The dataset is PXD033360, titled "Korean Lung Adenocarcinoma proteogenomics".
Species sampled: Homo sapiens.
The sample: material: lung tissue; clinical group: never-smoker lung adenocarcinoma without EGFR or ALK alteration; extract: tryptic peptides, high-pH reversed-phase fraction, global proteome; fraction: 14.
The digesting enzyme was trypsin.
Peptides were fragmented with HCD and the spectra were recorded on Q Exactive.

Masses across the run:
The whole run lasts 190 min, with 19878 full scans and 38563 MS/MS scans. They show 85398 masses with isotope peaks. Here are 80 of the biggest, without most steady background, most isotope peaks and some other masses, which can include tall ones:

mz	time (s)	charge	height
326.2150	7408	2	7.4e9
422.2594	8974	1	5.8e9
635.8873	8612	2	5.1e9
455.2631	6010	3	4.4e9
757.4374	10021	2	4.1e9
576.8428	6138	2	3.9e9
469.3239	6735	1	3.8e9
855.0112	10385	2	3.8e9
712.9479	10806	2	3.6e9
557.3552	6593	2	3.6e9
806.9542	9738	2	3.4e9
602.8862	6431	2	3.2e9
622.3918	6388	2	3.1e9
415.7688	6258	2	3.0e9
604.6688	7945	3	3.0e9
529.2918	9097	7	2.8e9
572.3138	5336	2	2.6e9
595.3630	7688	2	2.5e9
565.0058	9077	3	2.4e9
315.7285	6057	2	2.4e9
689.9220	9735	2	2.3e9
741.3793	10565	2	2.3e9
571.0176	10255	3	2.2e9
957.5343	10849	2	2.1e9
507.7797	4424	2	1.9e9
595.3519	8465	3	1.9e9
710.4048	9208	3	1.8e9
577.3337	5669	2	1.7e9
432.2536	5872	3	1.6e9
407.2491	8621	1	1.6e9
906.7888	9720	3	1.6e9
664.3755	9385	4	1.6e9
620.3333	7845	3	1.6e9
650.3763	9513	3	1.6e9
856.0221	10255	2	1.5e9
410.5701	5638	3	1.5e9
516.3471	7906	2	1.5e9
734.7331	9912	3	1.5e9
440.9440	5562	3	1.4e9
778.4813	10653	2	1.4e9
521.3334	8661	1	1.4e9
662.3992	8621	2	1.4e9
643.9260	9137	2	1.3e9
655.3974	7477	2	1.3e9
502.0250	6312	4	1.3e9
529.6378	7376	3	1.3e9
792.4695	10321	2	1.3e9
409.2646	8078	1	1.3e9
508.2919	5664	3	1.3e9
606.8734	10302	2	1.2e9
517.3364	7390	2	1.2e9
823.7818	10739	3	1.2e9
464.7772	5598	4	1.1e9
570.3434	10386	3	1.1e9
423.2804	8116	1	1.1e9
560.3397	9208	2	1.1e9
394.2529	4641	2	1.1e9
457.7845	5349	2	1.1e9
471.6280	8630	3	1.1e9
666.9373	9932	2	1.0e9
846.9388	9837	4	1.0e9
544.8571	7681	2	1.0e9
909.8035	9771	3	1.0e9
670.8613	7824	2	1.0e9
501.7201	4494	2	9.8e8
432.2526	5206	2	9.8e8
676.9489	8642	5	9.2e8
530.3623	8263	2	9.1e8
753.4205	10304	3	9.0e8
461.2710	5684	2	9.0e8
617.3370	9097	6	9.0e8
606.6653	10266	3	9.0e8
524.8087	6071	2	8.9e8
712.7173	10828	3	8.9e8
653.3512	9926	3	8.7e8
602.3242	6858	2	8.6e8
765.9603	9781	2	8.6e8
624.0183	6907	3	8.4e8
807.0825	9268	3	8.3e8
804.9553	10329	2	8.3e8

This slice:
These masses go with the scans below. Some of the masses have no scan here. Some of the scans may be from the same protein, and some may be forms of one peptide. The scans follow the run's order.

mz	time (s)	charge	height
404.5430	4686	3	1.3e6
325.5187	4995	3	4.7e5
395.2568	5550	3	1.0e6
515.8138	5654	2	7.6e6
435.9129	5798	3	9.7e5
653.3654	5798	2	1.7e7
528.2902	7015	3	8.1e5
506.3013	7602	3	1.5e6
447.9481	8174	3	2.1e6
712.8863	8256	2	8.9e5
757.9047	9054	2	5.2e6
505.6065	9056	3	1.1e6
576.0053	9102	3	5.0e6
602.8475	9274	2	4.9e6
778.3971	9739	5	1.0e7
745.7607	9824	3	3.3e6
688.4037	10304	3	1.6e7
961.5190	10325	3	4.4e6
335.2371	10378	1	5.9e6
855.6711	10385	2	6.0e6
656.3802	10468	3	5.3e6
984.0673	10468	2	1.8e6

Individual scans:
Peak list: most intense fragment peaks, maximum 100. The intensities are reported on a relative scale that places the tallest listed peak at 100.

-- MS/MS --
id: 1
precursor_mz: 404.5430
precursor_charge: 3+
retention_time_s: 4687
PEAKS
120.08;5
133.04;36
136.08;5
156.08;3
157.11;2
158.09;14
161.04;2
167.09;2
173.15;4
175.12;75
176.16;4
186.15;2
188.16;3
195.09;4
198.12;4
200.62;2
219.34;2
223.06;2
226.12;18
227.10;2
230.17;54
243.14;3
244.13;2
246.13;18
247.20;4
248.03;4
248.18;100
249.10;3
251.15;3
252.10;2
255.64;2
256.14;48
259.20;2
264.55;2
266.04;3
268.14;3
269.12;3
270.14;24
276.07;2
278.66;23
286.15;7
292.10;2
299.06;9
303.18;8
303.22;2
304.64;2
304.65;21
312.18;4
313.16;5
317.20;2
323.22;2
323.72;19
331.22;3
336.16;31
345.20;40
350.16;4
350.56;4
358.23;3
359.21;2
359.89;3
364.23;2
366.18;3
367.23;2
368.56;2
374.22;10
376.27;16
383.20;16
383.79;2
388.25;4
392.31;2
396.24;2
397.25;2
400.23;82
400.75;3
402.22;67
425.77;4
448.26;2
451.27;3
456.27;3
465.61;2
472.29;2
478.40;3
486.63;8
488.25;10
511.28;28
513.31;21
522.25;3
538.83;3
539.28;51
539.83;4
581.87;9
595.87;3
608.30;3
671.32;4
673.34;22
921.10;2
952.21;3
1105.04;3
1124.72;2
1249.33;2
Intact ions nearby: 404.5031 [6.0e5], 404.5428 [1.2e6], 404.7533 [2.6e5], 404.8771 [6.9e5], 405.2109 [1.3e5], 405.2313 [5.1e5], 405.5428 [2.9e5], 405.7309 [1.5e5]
Peak labels: 175.12 y(1), 303.18 y(2), 400.23 y(3), 200.62 y(3)^2, 513.31 y(4), 673.34 y(5), 345.20 b(1), 402.22 b(2), 539.28 b(3), 270.14 b(3)^2, 350.16 b(4)^2, 157.11 y(1)-H2O, 158.09 y(1)-NH3, 286.15 y(2)-NH3, 383.20 y(3)-NH3, 522.25 b(3)-NH3, 317.20 a(1), 374.22 a(2), 511.28 a(3), 167.09 int(GH-CO), 195.09 int(GH), 198.12 int(PQ-CO), 226.12 int(PQ), 133.04 C(cam) immonium, 230.17 intact tag
Candidate: (tmt)-N(deam)GHC(cam)IPQR, probability 99%
From: Sortilin-related receptor (SORL1, Q92673)

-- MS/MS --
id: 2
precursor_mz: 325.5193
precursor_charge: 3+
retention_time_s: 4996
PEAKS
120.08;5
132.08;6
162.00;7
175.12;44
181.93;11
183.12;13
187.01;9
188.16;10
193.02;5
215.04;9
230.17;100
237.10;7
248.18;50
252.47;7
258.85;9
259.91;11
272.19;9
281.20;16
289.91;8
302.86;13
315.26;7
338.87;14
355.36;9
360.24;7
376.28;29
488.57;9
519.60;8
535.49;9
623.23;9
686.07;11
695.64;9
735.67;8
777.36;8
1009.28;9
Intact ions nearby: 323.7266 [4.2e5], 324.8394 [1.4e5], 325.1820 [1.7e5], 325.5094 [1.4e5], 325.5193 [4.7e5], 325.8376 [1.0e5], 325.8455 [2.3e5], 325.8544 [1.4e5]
Peak labels: none made
Candidate: unassigned

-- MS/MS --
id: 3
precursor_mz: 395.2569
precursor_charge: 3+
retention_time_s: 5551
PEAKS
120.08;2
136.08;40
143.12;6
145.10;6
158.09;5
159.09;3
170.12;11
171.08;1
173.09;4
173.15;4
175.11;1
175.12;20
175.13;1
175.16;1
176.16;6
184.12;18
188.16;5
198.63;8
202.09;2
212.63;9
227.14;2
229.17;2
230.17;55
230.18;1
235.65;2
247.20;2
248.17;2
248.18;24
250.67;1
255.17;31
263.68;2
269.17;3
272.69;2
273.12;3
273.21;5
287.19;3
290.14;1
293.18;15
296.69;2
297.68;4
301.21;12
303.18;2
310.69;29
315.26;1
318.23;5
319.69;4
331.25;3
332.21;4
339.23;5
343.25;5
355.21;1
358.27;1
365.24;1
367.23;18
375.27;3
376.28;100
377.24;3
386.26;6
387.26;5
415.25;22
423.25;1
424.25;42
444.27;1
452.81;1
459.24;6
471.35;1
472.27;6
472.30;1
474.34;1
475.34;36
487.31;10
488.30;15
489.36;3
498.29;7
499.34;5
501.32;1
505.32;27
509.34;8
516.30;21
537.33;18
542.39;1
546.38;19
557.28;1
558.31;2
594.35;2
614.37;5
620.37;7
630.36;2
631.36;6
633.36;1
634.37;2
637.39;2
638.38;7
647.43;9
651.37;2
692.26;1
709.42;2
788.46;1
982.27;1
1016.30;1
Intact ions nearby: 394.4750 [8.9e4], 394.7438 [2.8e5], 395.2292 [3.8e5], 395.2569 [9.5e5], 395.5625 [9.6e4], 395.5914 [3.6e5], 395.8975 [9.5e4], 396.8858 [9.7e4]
Peak labels: 376.28 y(1), 475.34 y(2), 546.38 y(3), 647.43 y(4), 367.23 b(1), 184.12 b(1)^2, 424.25 b(2), 212.63 b(2)^2, 537.33 b(3), 269.17 b(3)^2, 638.38 b(4), 319.69 b(4)^2, 709.42 b(5), 355.21 b(5)^2, 358.27 y(1)-H2O, 620.37 b(4)-H2O, 310.69 b(4)-H2O^2, 339.23 a(1), 509.34 a(3), 145.10 int(TA-CO), 173.09 int(TA), 230.17 intact tag
Candidate: (tmt)-HGLTAVK(tmt), probability 98%
From: Protein NOXP20 (FAM114A1, Q8IWE2)

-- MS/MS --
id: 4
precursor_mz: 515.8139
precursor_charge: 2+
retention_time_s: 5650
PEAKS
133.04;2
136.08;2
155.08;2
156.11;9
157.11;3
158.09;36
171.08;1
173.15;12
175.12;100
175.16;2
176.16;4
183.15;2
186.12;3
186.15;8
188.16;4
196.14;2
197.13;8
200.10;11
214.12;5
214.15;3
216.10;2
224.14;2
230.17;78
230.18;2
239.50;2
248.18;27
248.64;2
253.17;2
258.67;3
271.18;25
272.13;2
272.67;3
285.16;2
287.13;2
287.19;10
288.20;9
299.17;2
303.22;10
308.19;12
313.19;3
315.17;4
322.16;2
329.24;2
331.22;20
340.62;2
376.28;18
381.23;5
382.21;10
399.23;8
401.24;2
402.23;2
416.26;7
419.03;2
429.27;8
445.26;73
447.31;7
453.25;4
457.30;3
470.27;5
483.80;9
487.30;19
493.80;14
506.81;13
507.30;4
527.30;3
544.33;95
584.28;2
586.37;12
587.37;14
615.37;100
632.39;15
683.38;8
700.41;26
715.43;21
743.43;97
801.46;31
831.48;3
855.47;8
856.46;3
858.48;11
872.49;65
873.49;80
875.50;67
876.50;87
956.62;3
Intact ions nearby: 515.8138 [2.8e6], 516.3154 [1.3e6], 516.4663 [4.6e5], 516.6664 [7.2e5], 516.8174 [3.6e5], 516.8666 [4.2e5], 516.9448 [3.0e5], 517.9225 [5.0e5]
Peak labels: 175.12 y(1), 288.20 y(2), 416.26 y(3), 487.30 y(4), 586.37 y(5), 700.41 y(6), 331.22 b(1), 445.26 b(2), 544.33 b(3), 615.37 b(4), 743.43 b(5), 157.11 y(1)-H2O, 158.09 y(1)-NH3, 271.18 y(2)-NH3, 399.23 y(3)-NH3, 470.27 y(4)-NH3, 683.38 y(6)-NH3, 527.30 b(3)-NH3, 303.22 a(1), 587.37 a(4), 715.43 a(5), 506.81 prec-H2O^2, 507.30 prec-NH3^2, 186.12 int(NV-CO), 200.10 int(AQ), 214.12 int(NV), 285.16 int(NVA), 299.17 int(VAQ), 313.19 int(AQI), 230.17 intact tag
Candidate: (tmt)-TNVAQIR, probability 99%
From: AMP deaminase 1 (AMPD1, P23109) (or a close relative)

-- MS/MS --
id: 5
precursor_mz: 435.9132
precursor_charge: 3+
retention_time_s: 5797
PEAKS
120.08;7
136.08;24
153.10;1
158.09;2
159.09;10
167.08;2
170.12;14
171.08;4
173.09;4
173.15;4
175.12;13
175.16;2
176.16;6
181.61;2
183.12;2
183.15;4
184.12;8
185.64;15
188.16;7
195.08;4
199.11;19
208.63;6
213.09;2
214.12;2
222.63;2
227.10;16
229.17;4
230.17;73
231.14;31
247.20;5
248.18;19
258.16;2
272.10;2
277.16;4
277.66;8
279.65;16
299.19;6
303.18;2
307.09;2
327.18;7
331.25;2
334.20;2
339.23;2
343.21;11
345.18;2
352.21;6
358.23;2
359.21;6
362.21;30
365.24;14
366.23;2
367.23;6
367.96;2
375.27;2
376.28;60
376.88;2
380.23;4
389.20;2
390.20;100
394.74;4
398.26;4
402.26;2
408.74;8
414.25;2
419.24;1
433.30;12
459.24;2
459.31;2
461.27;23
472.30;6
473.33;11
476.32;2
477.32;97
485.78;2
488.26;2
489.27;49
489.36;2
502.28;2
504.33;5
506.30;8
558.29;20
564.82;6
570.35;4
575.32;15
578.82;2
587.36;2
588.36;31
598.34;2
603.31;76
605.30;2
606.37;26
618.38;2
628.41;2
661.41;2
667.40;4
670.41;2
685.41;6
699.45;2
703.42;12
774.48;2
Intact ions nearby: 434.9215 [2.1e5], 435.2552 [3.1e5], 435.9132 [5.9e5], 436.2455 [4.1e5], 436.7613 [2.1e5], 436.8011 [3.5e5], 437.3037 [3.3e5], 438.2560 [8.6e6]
Peak labels: 376.28 y(1), 477.32 y(2), 606.37 y(3), 703.42 y(4), 352.21 y(4)^2, 390.20 b(1), 489.27 b(2), 603.31 b(3), 459.31 y(2)-H2O, 588.36 y(3)-H2O, 685.41 y(4)-H2O, 343.21 y(4)-H2O^2, 362.21 a(1), 461.27 a(2), 575.32 a(3), 199.11 int(PE-CO), 214.12 int(VN), 227.10 int(PE), 230.17 intact tag
Candidate: (tmt)-C(cam)VNPETK(tmt), probability 99%
From: Ribosome maturation protein SBDS (SBDS, Q9Y3A5)

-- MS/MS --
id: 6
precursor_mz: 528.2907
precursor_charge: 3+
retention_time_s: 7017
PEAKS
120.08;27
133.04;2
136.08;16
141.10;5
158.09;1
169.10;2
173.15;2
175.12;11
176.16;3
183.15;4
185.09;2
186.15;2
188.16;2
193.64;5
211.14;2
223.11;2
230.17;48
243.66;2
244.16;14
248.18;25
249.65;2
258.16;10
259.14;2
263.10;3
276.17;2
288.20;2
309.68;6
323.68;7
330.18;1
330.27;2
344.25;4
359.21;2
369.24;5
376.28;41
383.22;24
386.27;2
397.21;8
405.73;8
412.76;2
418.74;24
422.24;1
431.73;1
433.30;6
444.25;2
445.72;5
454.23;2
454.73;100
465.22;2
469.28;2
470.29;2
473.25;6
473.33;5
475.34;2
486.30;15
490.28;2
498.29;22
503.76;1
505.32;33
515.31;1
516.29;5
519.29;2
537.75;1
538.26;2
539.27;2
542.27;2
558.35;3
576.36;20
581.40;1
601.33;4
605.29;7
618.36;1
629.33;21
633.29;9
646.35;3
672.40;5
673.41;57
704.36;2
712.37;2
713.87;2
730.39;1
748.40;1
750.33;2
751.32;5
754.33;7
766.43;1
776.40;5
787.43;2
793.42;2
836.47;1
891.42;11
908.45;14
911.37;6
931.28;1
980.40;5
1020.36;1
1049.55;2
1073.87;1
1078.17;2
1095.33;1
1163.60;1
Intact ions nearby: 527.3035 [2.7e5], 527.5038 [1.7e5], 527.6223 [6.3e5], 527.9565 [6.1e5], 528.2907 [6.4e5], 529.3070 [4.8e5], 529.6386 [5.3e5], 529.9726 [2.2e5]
Peak labels: 376.28 y(1), 505.32 y(2), 576.36 y(3), 673.41 y(4), 386.27 b(1), 193.64 b(1)^2, 515.31 b(2), 258.16 b(2)^2, 646.35 b(3), 323.68 b(3)^2, 793.42 b(4), 397.21 b(4)^2, 908.45 b(5), 454.73 b(5)^2, 558.35 y(3)-H2O, 498.29 b(2)-NH3, 249.65 b(2)-NH3^2, 629.33 b(3)-NH3, 776.40 b(4)-NH3, 891.42 b(5)-NH3, 445.72 b(5)-H2O^2, 618.36 a(3), 141.10 int(PA-CO), 169.10 int(PA), 263.10 int(FD), 120.08 F immonium, 230.17 intact tag
Candidate: (tmt)-REMFDPAEK(tmt) selected as M+2, probability 99%
From: Caspase-6 (CASP6, P55212)

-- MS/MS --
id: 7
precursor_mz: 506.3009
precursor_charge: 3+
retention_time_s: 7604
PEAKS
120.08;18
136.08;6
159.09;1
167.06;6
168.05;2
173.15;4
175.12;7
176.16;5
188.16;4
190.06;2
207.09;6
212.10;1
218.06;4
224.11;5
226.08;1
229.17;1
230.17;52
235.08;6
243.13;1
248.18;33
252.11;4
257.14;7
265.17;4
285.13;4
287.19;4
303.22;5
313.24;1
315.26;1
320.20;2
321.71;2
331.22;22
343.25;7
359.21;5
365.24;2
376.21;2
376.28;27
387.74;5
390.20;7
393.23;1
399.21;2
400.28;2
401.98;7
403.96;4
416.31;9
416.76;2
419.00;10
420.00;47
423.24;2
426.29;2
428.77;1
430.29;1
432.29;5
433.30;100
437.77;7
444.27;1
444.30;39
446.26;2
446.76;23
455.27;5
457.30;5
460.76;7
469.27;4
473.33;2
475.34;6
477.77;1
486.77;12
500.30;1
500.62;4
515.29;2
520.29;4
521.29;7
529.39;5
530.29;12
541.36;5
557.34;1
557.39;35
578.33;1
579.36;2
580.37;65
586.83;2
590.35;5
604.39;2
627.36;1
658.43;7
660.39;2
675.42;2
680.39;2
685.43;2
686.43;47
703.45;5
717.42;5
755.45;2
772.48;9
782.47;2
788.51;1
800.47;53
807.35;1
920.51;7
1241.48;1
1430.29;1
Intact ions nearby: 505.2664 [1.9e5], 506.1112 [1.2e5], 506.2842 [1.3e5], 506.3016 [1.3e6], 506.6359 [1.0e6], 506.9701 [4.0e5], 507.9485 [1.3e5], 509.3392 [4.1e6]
Peak labels: 376.28 y(1), 433.30 y(2), 580.37 y(3), 717.42 y(4), 359.21 y(4)^2, 331.22 b(1), 444.30 b(2), 557.39 b(3), 686.43 b(4), 800.47 b(5), 469.27 b(6)^2, 426.29 b(2)-H2O, 782.47 b(5)-H2O, 920.51 b(6)-NH3, 460.76 b(6)-NH3^2, 303.22 a(1), 416.31 a(2), 529.39 a(3), 658.43 a(4), 772.48 a(5), 500.30 prec-H2O^3, 500.62 prec-NH3^3, 224.11 int(NH-CO), 243.13 int(LE), 252.11 int(NH), 257.14 int(HF-CO), 285.13 int(HF), 120.08 F immonium, 230.17 intact tag
Candidate: (tmt)-TILENHFGK(tmt), probability 99%
From: Germinal-center associated nuclear protein (MCM3AP, O60318)

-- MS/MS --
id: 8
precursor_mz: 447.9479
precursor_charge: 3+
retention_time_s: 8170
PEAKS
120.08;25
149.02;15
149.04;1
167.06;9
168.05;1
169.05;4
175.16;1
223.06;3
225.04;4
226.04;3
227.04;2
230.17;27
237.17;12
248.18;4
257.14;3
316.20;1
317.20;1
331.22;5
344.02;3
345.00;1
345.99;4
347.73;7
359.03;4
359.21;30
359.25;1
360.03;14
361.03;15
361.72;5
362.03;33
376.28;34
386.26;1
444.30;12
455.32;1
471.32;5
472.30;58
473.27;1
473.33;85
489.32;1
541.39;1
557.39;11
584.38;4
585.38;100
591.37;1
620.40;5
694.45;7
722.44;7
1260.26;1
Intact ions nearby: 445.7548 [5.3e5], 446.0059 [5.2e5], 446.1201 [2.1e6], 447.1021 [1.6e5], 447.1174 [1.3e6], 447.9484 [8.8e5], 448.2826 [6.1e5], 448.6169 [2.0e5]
Peak labels: 376.28 y(1), 473.33 y(2), 237.17 y(2)^2, 620.40 y(3), 359.21 b(1), 472.30 b(2), 585.38 b(3), 722.44 b(4), 361.72 b(4)^2, 359.25 y(1)-NH3, 455.32 y(2)-H2O, 331.22 a(1), 444.30 a(2), 557.39 a(3), 694.45 a(4), 120.08 F immonium, 230.17 intact tag
Candidate: (tmt)-EILHFPK(tmt), probability 90%; or (tmt)-ELLHFPK(tmt), probability 10%
I/L variants: identical fragment masses.
From: E3 ubiquitin-protein ligase TRIM32 (TRIM32, Q13049) (or a close relative)

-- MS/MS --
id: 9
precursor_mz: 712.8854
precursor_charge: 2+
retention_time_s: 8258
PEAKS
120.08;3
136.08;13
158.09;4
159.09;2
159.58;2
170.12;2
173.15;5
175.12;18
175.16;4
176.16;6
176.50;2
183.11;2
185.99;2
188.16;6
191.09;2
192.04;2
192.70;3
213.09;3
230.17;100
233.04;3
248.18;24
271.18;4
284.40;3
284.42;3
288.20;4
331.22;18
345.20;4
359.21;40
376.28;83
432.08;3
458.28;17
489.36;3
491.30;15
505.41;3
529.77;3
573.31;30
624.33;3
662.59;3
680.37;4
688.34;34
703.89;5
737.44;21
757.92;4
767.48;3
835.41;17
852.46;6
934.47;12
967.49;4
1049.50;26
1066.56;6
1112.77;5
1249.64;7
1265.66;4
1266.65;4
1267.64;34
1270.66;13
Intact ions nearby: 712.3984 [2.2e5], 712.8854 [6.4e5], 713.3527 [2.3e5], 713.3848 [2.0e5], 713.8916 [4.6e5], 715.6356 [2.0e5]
Peak labels: 376.28 y(1), 491.30 y(2), 737.44 y(4), 852.46 y(5), 967.49 y(6), 1066.56 y(7), 359.21 b(1), 458.28 b(2), 573.31 b(3), 688.34 b(4), 835.41 b(5), 934.47 b(6), 1049.50 b(7), 331.22 a(1), 703.89 prec-H2O^2, 120.08 F immonium, 230.17 intact tag
Candidate: (tmt)-EVDN(deam)FVDK(tmt), probability 99%
From: Coatomer subunit delta (ARCN1, P48444)

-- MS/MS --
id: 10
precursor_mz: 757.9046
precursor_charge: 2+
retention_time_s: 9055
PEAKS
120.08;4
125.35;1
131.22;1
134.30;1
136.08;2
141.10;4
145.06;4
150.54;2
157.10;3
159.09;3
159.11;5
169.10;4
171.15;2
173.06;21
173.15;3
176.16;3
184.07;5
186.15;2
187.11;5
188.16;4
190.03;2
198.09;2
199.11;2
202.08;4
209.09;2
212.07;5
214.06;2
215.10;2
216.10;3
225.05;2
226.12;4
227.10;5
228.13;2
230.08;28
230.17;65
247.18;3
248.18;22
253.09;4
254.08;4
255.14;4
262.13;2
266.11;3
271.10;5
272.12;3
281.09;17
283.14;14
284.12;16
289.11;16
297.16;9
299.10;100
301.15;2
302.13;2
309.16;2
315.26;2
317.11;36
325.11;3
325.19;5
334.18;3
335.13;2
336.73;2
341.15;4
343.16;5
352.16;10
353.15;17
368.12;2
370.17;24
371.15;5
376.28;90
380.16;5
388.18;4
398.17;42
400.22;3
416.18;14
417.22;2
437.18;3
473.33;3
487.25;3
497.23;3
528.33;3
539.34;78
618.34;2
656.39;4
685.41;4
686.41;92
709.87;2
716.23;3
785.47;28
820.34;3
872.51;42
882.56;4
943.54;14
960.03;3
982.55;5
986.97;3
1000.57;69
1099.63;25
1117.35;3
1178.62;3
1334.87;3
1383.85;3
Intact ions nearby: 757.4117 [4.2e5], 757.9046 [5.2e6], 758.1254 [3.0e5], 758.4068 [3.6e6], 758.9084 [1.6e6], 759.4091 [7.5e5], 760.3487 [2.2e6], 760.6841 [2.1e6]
Peak labels: 376.28 y(1), 539.34 y(2), 686.41 y(3), 785.47 y(4), 872.51 y(5), 943.54 y(6), 1000.57 y(7), 1099.63 y(8), 173.06 b(2), 230.08 b(3), 317.11 b(4), 416.18 b(5), 982.55 y(7)-H2O, 212.07 b(3)-H2O, 299.10 b(4)-H2O, 398.17 b(5)-H2O, 497.23 b(6)-H2O, 145.06 a(2), 202.08 a(3), 289.11 a(4), 388.18 a(5), 157.10 int(VG), 159.11 int(SV-CO), 169.10 int(SV-H2O), 187.11 int(SV), 198.09 int(GAS-H2O), 216.10 int(GAS), 228.13 int(VGA), 301.15 int(GGSV), 334.18 int(SVF), 120.08 F immonium, 136.08 Y immonium, 230.17 intact tag
Candidate: DGGSVVGASVFYK(tmt), probability 99%
From: C-Jun-amino-terminal kinase-interacting protein 4 (SPAG9, O60271)

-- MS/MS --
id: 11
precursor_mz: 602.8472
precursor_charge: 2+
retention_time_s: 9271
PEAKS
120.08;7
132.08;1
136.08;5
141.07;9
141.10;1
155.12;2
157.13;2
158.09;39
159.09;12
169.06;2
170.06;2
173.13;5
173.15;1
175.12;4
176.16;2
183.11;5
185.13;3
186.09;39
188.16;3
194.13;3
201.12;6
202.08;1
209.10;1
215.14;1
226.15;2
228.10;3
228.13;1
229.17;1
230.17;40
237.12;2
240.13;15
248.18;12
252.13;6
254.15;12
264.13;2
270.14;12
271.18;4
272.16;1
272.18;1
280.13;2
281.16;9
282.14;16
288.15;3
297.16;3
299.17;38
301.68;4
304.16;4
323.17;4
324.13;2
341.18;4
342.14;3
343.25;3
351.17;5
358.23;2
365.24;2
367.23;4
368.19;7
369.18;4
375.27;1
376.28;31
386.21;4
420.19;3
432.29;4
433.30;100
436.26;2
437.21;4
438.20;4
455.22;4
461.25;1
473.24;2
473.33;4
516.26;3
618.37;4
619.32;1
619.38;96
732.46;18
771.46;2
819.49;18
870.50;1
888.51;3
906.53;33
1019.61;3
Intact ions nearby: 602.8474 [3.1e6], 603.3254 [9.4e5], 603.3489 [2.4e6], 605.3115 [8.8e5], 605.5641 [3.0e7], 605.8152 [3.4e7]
Peak labels: 376.28 y(1), 433.30 y(2), 619.38 y(3), 732.46 y(4), 819.49 y(5), 906.53 y(6), 1019.61 y(7), 186.09 b(2), 299.17 b(3), 386.21 b(4), 473.24 b(5), 888.51 y(6)-H2O, 169.06 b(2)-NH3, 281.16 b(3)-H2O, 282.14 b(3)-NH3, 368.19 b(4)-H2O, 369.18 b(4)-NH3, 455.22 b(5)-H2O, 158.09 a(2), 271.18 a(3), 157.13 int(AL-CO), 173.13 int(LS-CO), 183.11 int(LS-H2O), 185.13 int(AL), 201.12 int(LS), 254.15 int(ALS-H2O), 270.14 int(LSS-H2O), 272.16 int(ALS), 288.15 int(LSS), 159.09 W immonium, 230.17 intact tag
Candidate: NALSSLWGK(tmt), probability 99%
From: Eukaryotic translation initiation factor 3 subunit E (EIF3E, P60228)

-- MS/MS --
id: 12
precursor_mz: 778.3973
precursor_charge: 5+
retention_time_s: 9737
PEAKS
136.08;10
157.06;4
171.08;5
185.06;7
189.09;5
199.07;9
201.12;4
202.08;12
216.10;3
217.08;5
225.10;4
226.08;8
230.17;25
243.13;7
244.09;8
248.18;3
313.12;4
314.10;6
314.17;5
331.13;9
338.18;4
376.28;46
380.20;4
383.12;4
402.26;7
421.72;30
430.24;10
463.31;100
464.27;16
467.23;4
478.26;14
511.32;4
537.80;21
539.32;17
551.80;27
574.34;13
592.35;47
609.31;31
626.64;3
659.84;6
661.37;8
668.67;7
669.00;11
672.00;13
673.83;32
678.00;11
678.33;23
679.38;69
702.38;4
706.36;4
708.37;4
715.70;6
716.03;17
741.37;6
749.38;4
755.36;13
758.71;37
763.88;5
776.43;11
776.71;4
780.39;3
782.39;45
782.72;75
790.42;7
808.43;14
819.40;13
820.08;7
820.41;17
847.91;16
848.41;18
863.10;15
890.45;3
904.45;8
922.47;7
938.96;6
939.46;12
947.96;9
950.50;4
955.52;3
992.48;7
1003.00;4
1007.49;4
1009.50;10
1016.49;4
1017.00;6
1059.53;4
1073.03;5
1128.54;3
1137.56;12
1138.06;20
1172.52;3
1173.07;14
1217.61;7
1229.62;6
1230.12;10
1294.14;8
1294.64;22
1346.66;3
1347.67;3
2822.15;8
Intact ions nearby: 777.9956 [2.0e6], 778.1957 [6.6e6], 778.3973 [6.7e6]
Peak labels: 376.28 y(1), 463.31 y(2), 592.35 y(3), 679.38 y(4), 808.43 y(5), 922.47 y(6), 1009.50 y(7), 402.26 b(2), 539.32 b(3), 702.38 b(4), 380.20 b(5)^2, 574.34 y(3)-H2O, 661.37 y(4)-H2O, 790.42 y(5)-H2O, 992.48 y(7)-NH3, 955.52 b(7)-CH4SO, 1217.61 b(9)-CH4SO, 1346.66 b(10)-CH4SO, 511.32 a(3), 313.12 int(SNE-H2O), 314.17 int(LEA), 331.13 int(SNE), 338.18 int(LSH), 467.23 int(SHLE), 136.08 Y immonium, 230.17 intact tag, 1347.67 b(10)-CH4SO M+1
Candidate: (tmt)-TAHYGM(ox)LFDEYQGLSHLEALEILSNESESK(tmt) selected as M+2, probability 85%
From: Protein NOXP20 (FAM114A1, Q8IWE2)

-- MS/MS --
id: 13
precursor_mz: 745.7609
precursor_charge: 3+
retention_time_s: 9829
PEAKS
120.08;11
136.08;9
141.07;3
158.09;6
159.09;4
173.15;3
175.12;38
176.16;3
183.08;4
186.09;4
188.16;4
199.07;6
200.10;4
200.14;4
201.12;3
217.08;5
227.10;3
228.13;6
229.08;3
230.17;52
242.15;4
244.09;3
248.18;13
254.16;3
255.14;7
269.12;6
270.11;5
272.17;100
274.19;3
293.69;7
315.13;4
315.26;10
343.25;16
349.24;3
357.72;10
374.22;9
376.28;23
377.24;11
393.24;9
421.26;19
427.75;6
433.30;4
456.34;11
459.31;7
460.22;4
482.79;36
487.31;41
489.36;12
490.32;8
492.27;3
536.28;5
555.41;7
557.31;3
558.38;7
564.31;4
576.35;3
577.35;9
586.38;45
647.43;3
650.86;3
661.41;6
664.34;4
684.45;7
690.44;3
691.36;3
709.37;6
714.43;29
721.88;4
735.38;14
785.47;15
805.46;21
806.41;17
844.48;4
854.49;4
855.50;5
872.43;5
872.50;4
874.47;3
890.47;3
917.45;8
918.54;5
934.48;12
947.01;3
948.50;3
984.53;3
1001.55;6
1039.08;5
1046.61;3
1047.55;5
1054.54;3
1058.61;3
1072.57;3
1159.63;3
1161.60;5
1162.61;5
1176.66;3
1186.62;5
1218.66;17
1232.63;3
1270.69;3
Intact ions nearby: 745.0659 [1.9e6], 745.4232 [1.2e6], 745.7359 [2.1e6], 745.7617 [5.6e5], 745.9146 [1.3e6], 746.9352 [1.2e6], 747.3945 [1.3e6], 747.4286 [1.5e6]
Peak labels: 376.28 y(1), 489.36 y(2), 661.41 y(4), 482.79 y(6)^2, 1176.66 y(8), 343.25 b(1), 456.34 b(2), 555.41 b(3), 684.45 b(4), 844.48 b(5), 1058.61 b(7), 1270.69 b(9), 586.38 y(3)-H2O, 293.69 y(3)-H2O^2, 1159.63 y(8)-NH3, 315.26 a(1), 120.08 F immonium, 230.17 intact tag
Candidate: (tmt)-ILVEC(cam)LTPDFRGDLK(tmt) selected as M+1, probability 99%
From: Lipoyl synthase, mitochondrial (LIAS, O43766)

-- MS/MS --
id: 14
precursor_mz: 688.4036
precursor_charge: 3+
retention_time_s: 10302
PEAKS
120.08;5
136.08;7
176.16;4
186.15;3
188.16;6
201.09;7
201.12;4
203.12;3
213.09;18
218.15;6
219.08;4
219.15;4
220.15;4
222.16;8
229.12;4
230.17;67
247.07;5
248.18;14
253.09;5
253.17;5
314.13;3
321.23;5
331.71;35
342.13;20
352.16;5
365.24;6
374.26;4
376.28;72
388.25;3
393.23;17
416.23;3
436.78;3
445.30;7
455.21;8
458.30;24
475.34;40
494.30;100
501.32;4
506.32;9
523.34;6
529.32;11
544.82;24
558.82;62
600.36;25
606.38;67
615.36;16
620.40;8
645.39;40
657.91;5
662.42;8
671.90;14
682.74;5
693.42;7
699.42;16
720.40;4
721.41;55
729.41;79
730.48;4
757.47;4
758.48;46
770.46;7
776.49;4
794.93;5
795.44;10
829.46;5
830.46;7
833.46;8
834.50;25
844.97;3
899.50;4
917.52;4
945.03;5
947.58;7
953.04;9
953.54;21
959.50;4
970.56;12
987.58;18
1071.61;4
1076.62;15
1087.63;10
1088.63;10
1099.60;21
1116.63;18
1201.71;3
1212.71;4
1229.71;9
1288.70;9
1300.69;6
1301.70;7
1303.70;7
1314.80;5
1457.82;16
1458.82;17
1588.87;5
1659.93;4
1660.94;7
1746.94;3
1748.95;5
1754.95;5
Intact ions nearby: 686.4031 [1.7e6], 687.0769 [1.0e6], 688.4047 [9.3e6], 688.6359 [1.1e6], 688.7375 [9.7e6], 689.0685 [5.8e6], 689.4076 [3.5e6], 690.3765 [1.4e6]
Peak labels: 376.28 y(1), 475.34 y(2), 606.38 y(3), 721.41 y(4), 834.50 y(5), 947.58 y(6), 1076.62 y(7), 1288.70 y(9), 393.23 b(1), 506.32 b(2), 662.42 b(3), 331.71 b(3)^2, 388.25 b(4)^2, 436.78 b(5)^2, 987.58 b(6), 494.30 b(6)^2, 1116.63 b(7), 558.82 b(7)^2, 1229.71 b(8), 615.36 b(8)^2, 671.90 b(9)^2, 1457.82 b(10), 729.41 b(10)^2, 1588.87 b(11), 794.93 b(11)^2, 645.39 b(3)-NH3, 758.48 b(4)-NH3, 970.56 b(6)-NH3, 1099.60 b(7)-NH3, 720.40 b(10)-H2O^2, 365.24 a(1), 1088.63 a(7), 1201.71 a(8), 201.12 int(ID-CO), 213.09 int(PD), 219.08 int(DM-CO), 229.12 int(ID), 247.07 int(DM), 342.13 int(PDE), 455.21 int(IPDE), 136.08 Y immonium, 230.17 intact tag, 1458.82 b(10) M+1
Candidate: (tmt)-YLRIPDEIIDMVK(tmt), probability 99%
From: U6 snRNA-associated Sm-like protein LSm4 (LSM4, Q9Y4Z0)

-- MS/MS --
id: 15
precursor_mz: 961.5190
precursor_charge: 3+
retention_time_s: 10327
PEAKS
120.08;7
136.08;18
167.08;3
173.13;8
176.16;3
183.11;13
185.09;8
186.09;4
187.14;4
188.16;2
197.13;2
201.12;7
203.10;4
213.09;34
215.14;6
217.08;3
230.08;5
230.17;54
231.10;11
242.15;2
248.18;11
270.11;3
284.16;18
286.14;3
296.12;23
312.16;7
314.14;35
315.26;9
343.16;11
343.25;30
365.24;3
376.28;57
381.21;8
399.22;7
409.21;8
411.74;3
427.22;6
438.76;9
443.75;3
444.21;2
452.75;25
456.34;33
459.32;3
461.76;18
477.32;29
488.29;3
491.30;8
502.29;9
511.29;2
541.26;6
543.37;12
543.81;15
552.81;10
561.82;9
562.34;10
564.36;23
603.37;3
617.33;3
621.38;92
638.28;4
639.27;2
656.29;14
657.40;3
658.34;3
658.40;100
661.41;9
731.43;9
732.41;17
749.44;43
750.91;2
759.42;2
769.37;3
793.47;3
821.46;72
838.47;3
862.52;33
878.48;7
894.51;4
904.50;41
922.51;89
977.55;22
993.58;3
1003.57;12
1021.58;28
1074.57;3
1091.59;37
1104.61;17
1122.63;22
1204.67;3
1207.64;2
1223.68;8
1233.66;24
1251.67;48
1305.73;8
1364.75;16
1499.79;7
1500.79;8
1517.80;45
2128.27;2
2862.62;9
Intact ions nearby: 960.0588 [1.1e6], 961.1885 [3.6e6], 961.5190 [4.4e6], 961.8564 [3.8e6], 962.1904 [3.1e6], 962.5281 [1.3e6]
Peak labels: 376.28 y(1), 477.32 y(2), 564.36 y(3), 621.38 y(4), 749.44 y(5), 862.52 y(6), 977.55 y(7), 1091.59 y(8), 1204.67 y(9), 1305.73 y(10), 1517.80 y(12), 343.25 b(1), 456.34 b(2), 543.37 b(3), 658.40 b(4), 821.46 b(5), 922.51 b(6), 1021.58 b(7), 1122.63 b(8), 1251.67 b(9), 1364.75 b(10), 459.32 y(2)-H2O, 603.37 y(4)-H2O, 731.43 y(5)-H2O, 732.41 y(5)-NH3, 1074.57 y(8)-NH3, 1499.79 y(12)-H2O, 1500.79 y(12)-NH3, 904.50 b(6)-H2O, 1003.57 b(7)-H2O, 1104.61 b(8)-H2O, 1233.66 b(9)-H2O, 315.26 a(1), 793.47 a(5), 894.51 a(6), 993.58 a(7), 1223.68 a(9), 173.13 int(IS-CO), 183.11 int(IS-H2O), 185.09 int(PD-CO), 186.09 int(QG), 187.14 int(TI-CO), 197.13 int(TI-H2O), 201.12 int(IS), 203.10 int(TE-CO), 213.09 int(PD), 215.14 int(TI), 217.08 int(DT), 230.08 int(ND), 231.10 int(TE), 242.15 int(LQ), 296.12 int(PDT-H2O), 314.14 int(PDT), 343.16 int(IND), 427.22 int(IPDT), 444.21 int(DTIN), 541.26 int(PDTIN), 656.29 int(PDTIND), 136.08 Y immonium, 230.17 intact tag
Candidate: (tmt)-LISDYTVTEIPDTINDLQGSTK(tmt) selected as M+1, probability 99%
From: Germinal-center associated nuclear protein (MCM3AP, O60318)

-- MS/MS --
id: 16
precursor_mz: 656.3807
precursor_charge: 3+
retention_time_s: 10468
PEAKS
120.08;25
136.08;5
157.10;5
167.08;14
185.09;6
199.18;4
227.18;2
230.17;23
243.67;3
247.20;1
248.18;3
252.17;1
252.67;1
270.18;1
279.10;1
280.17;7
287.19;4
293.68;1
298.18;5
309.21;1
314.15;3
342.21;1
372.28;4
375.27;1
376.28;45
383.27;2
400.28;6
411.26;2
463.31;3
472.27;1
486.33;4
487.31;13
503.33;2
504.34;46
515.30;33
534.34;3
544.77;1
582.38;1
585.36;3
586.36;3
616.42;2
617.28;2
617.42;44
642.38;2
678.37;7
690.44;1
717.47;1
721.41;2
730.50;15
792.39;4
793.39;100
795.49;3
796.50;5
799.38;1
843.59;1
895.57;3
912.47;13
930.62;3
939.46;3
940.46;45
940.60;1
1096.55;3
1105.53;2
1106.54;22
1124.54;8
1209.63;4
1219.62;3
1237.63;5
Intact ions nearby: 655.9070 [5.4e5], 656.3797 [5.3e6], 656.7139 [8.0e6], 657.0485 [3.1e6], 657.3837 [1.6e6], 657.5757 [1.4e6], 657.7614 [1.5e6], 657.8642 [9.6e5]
Peak labels: 376.28 y(1), 504.34 y(2), 252.67 y(2)^2, 617.42 y(3), 309.21 y(3)^2, 730.50 y(4), 843.59 y(5), 930.62 y(6), 287.19 b(1), 400.28 b(2), 515.30 b(3), 678.37 b(4), 793.39 b(5), 940.46 b(6), 1124.54 b(8), 1237.63 b(9), 486.33 y(2)-H2O, 1106.54 b(8)-H2O, 1219.62 b(9)-H2O, 372.28 a(2), 487.31 a(3), 912.47 a(6), 1096.55 a(8), 1209.63 a(9), 157.10 int(PS-CO), 167.08 int(PS-H2O), 185.09 int(PS), 199.18 int(LI-CO), 227.18 int(LI), 279.10 int(DY), 280.17 int(PSL-H2O), 298.18 int(PSL), 411.26 int(PSLI), 120.08 F immonium, 136.08 Y immonium, 230.17 intact tag
Candidate: (tmt)-GIDYDFPSLILQK(tmt), probability 99%
From: MKI67 FHA domain-interacting nucleolar phosphoprotein (NIFK, Q9BYG3)

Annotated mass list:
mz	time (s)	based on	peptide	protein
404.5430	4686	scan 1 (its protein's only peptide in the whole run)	(tmt)-N(deam)GHC(cam)IPQR	SORL1 (rests on one peptide)
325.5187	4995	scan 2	unknown	-
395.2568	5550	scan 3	(tmt)-HGLTAVK(tmt)	FAM114A1
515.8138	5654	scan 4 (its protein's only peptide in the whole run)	(tmt)-TNVAQIR	AMPD1 (or a close relative) (rests on one peptide)
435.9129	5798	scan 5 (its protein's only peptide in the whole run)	(tmt)-C(cam)VNPETK(tmt)	SBDS (rests on one peptide)
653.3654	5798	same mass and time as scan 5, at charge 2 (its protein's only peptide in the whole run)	(tmt)-C(cam)VNPETK(tmt)	SBDS (rests on one peptide)
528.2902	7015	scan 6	(tmt)-REMFDPAEK(tmt) selected as M+2	CASP6
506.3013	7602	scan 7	(tmt)-TILENHFGK(tmt)	MCM3AP
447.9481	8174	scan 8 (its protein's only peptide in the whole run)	(tmt)-EILHFPK(tmt)	TRIM32 (or a close relative) (rests on one peptide)
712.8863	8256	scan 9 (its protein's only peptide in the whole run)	(tmt)-EVDN(deam)FVDK(tmt)	ARCN1 (rests on one peptide)
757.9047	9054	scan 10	DGGSVVGASVFYK(tmt)	SPAG9
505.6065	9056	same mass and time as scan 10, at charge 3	DGGSVVGASVFYK(tmt)	SPAG9
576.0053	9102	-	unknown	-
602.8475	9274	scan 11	NALSSLWGK(tmt)	EIF3E
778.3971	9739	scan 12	(tmt)-TAHYGM(ox)LFDEYQGLSHLEALEILSNESESK(tmt) selected as M+2	FAM114A1
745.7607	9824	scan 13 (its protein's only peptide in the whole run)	(tmt)-ILVEC(cam)LTPDFRGDLK(tmt) selected as M+1	LIAS (rests on one peptide)
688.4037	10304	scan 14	(tmt)-YLRIPDEIIDMVK(tmt)	LSM4
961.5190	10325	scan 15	(tmt)-LISDYTVTEIPDTINDLQGSTK(tmt) selected as M+1	MCM3AP
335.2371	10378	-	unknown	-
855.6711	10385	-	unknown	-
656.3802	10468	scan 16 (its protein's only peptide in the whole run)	(tmt)-GIDYDFPSLILQK(tmt)	NIFK (rests on one peptide)
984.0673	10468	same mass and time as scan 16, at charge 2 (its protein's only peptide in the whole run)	(tmt)-GIDYDFPSLILQK(tmt)	NIFK (rests on one peptide)

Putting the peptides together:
- Scans 3 and 12: 2 peptides of Protein NOXP20 (FAM114A1, Q8IWE2). These scans cover residues 147-153 and 286-315 of its 563 residues.
- Scans 7 and 15: 2 peptides of Germinal-center associated nuclear protein (MCM3AP, O60318). These scans cover residues 450-458 and 1528-1549 of its 1980 residues.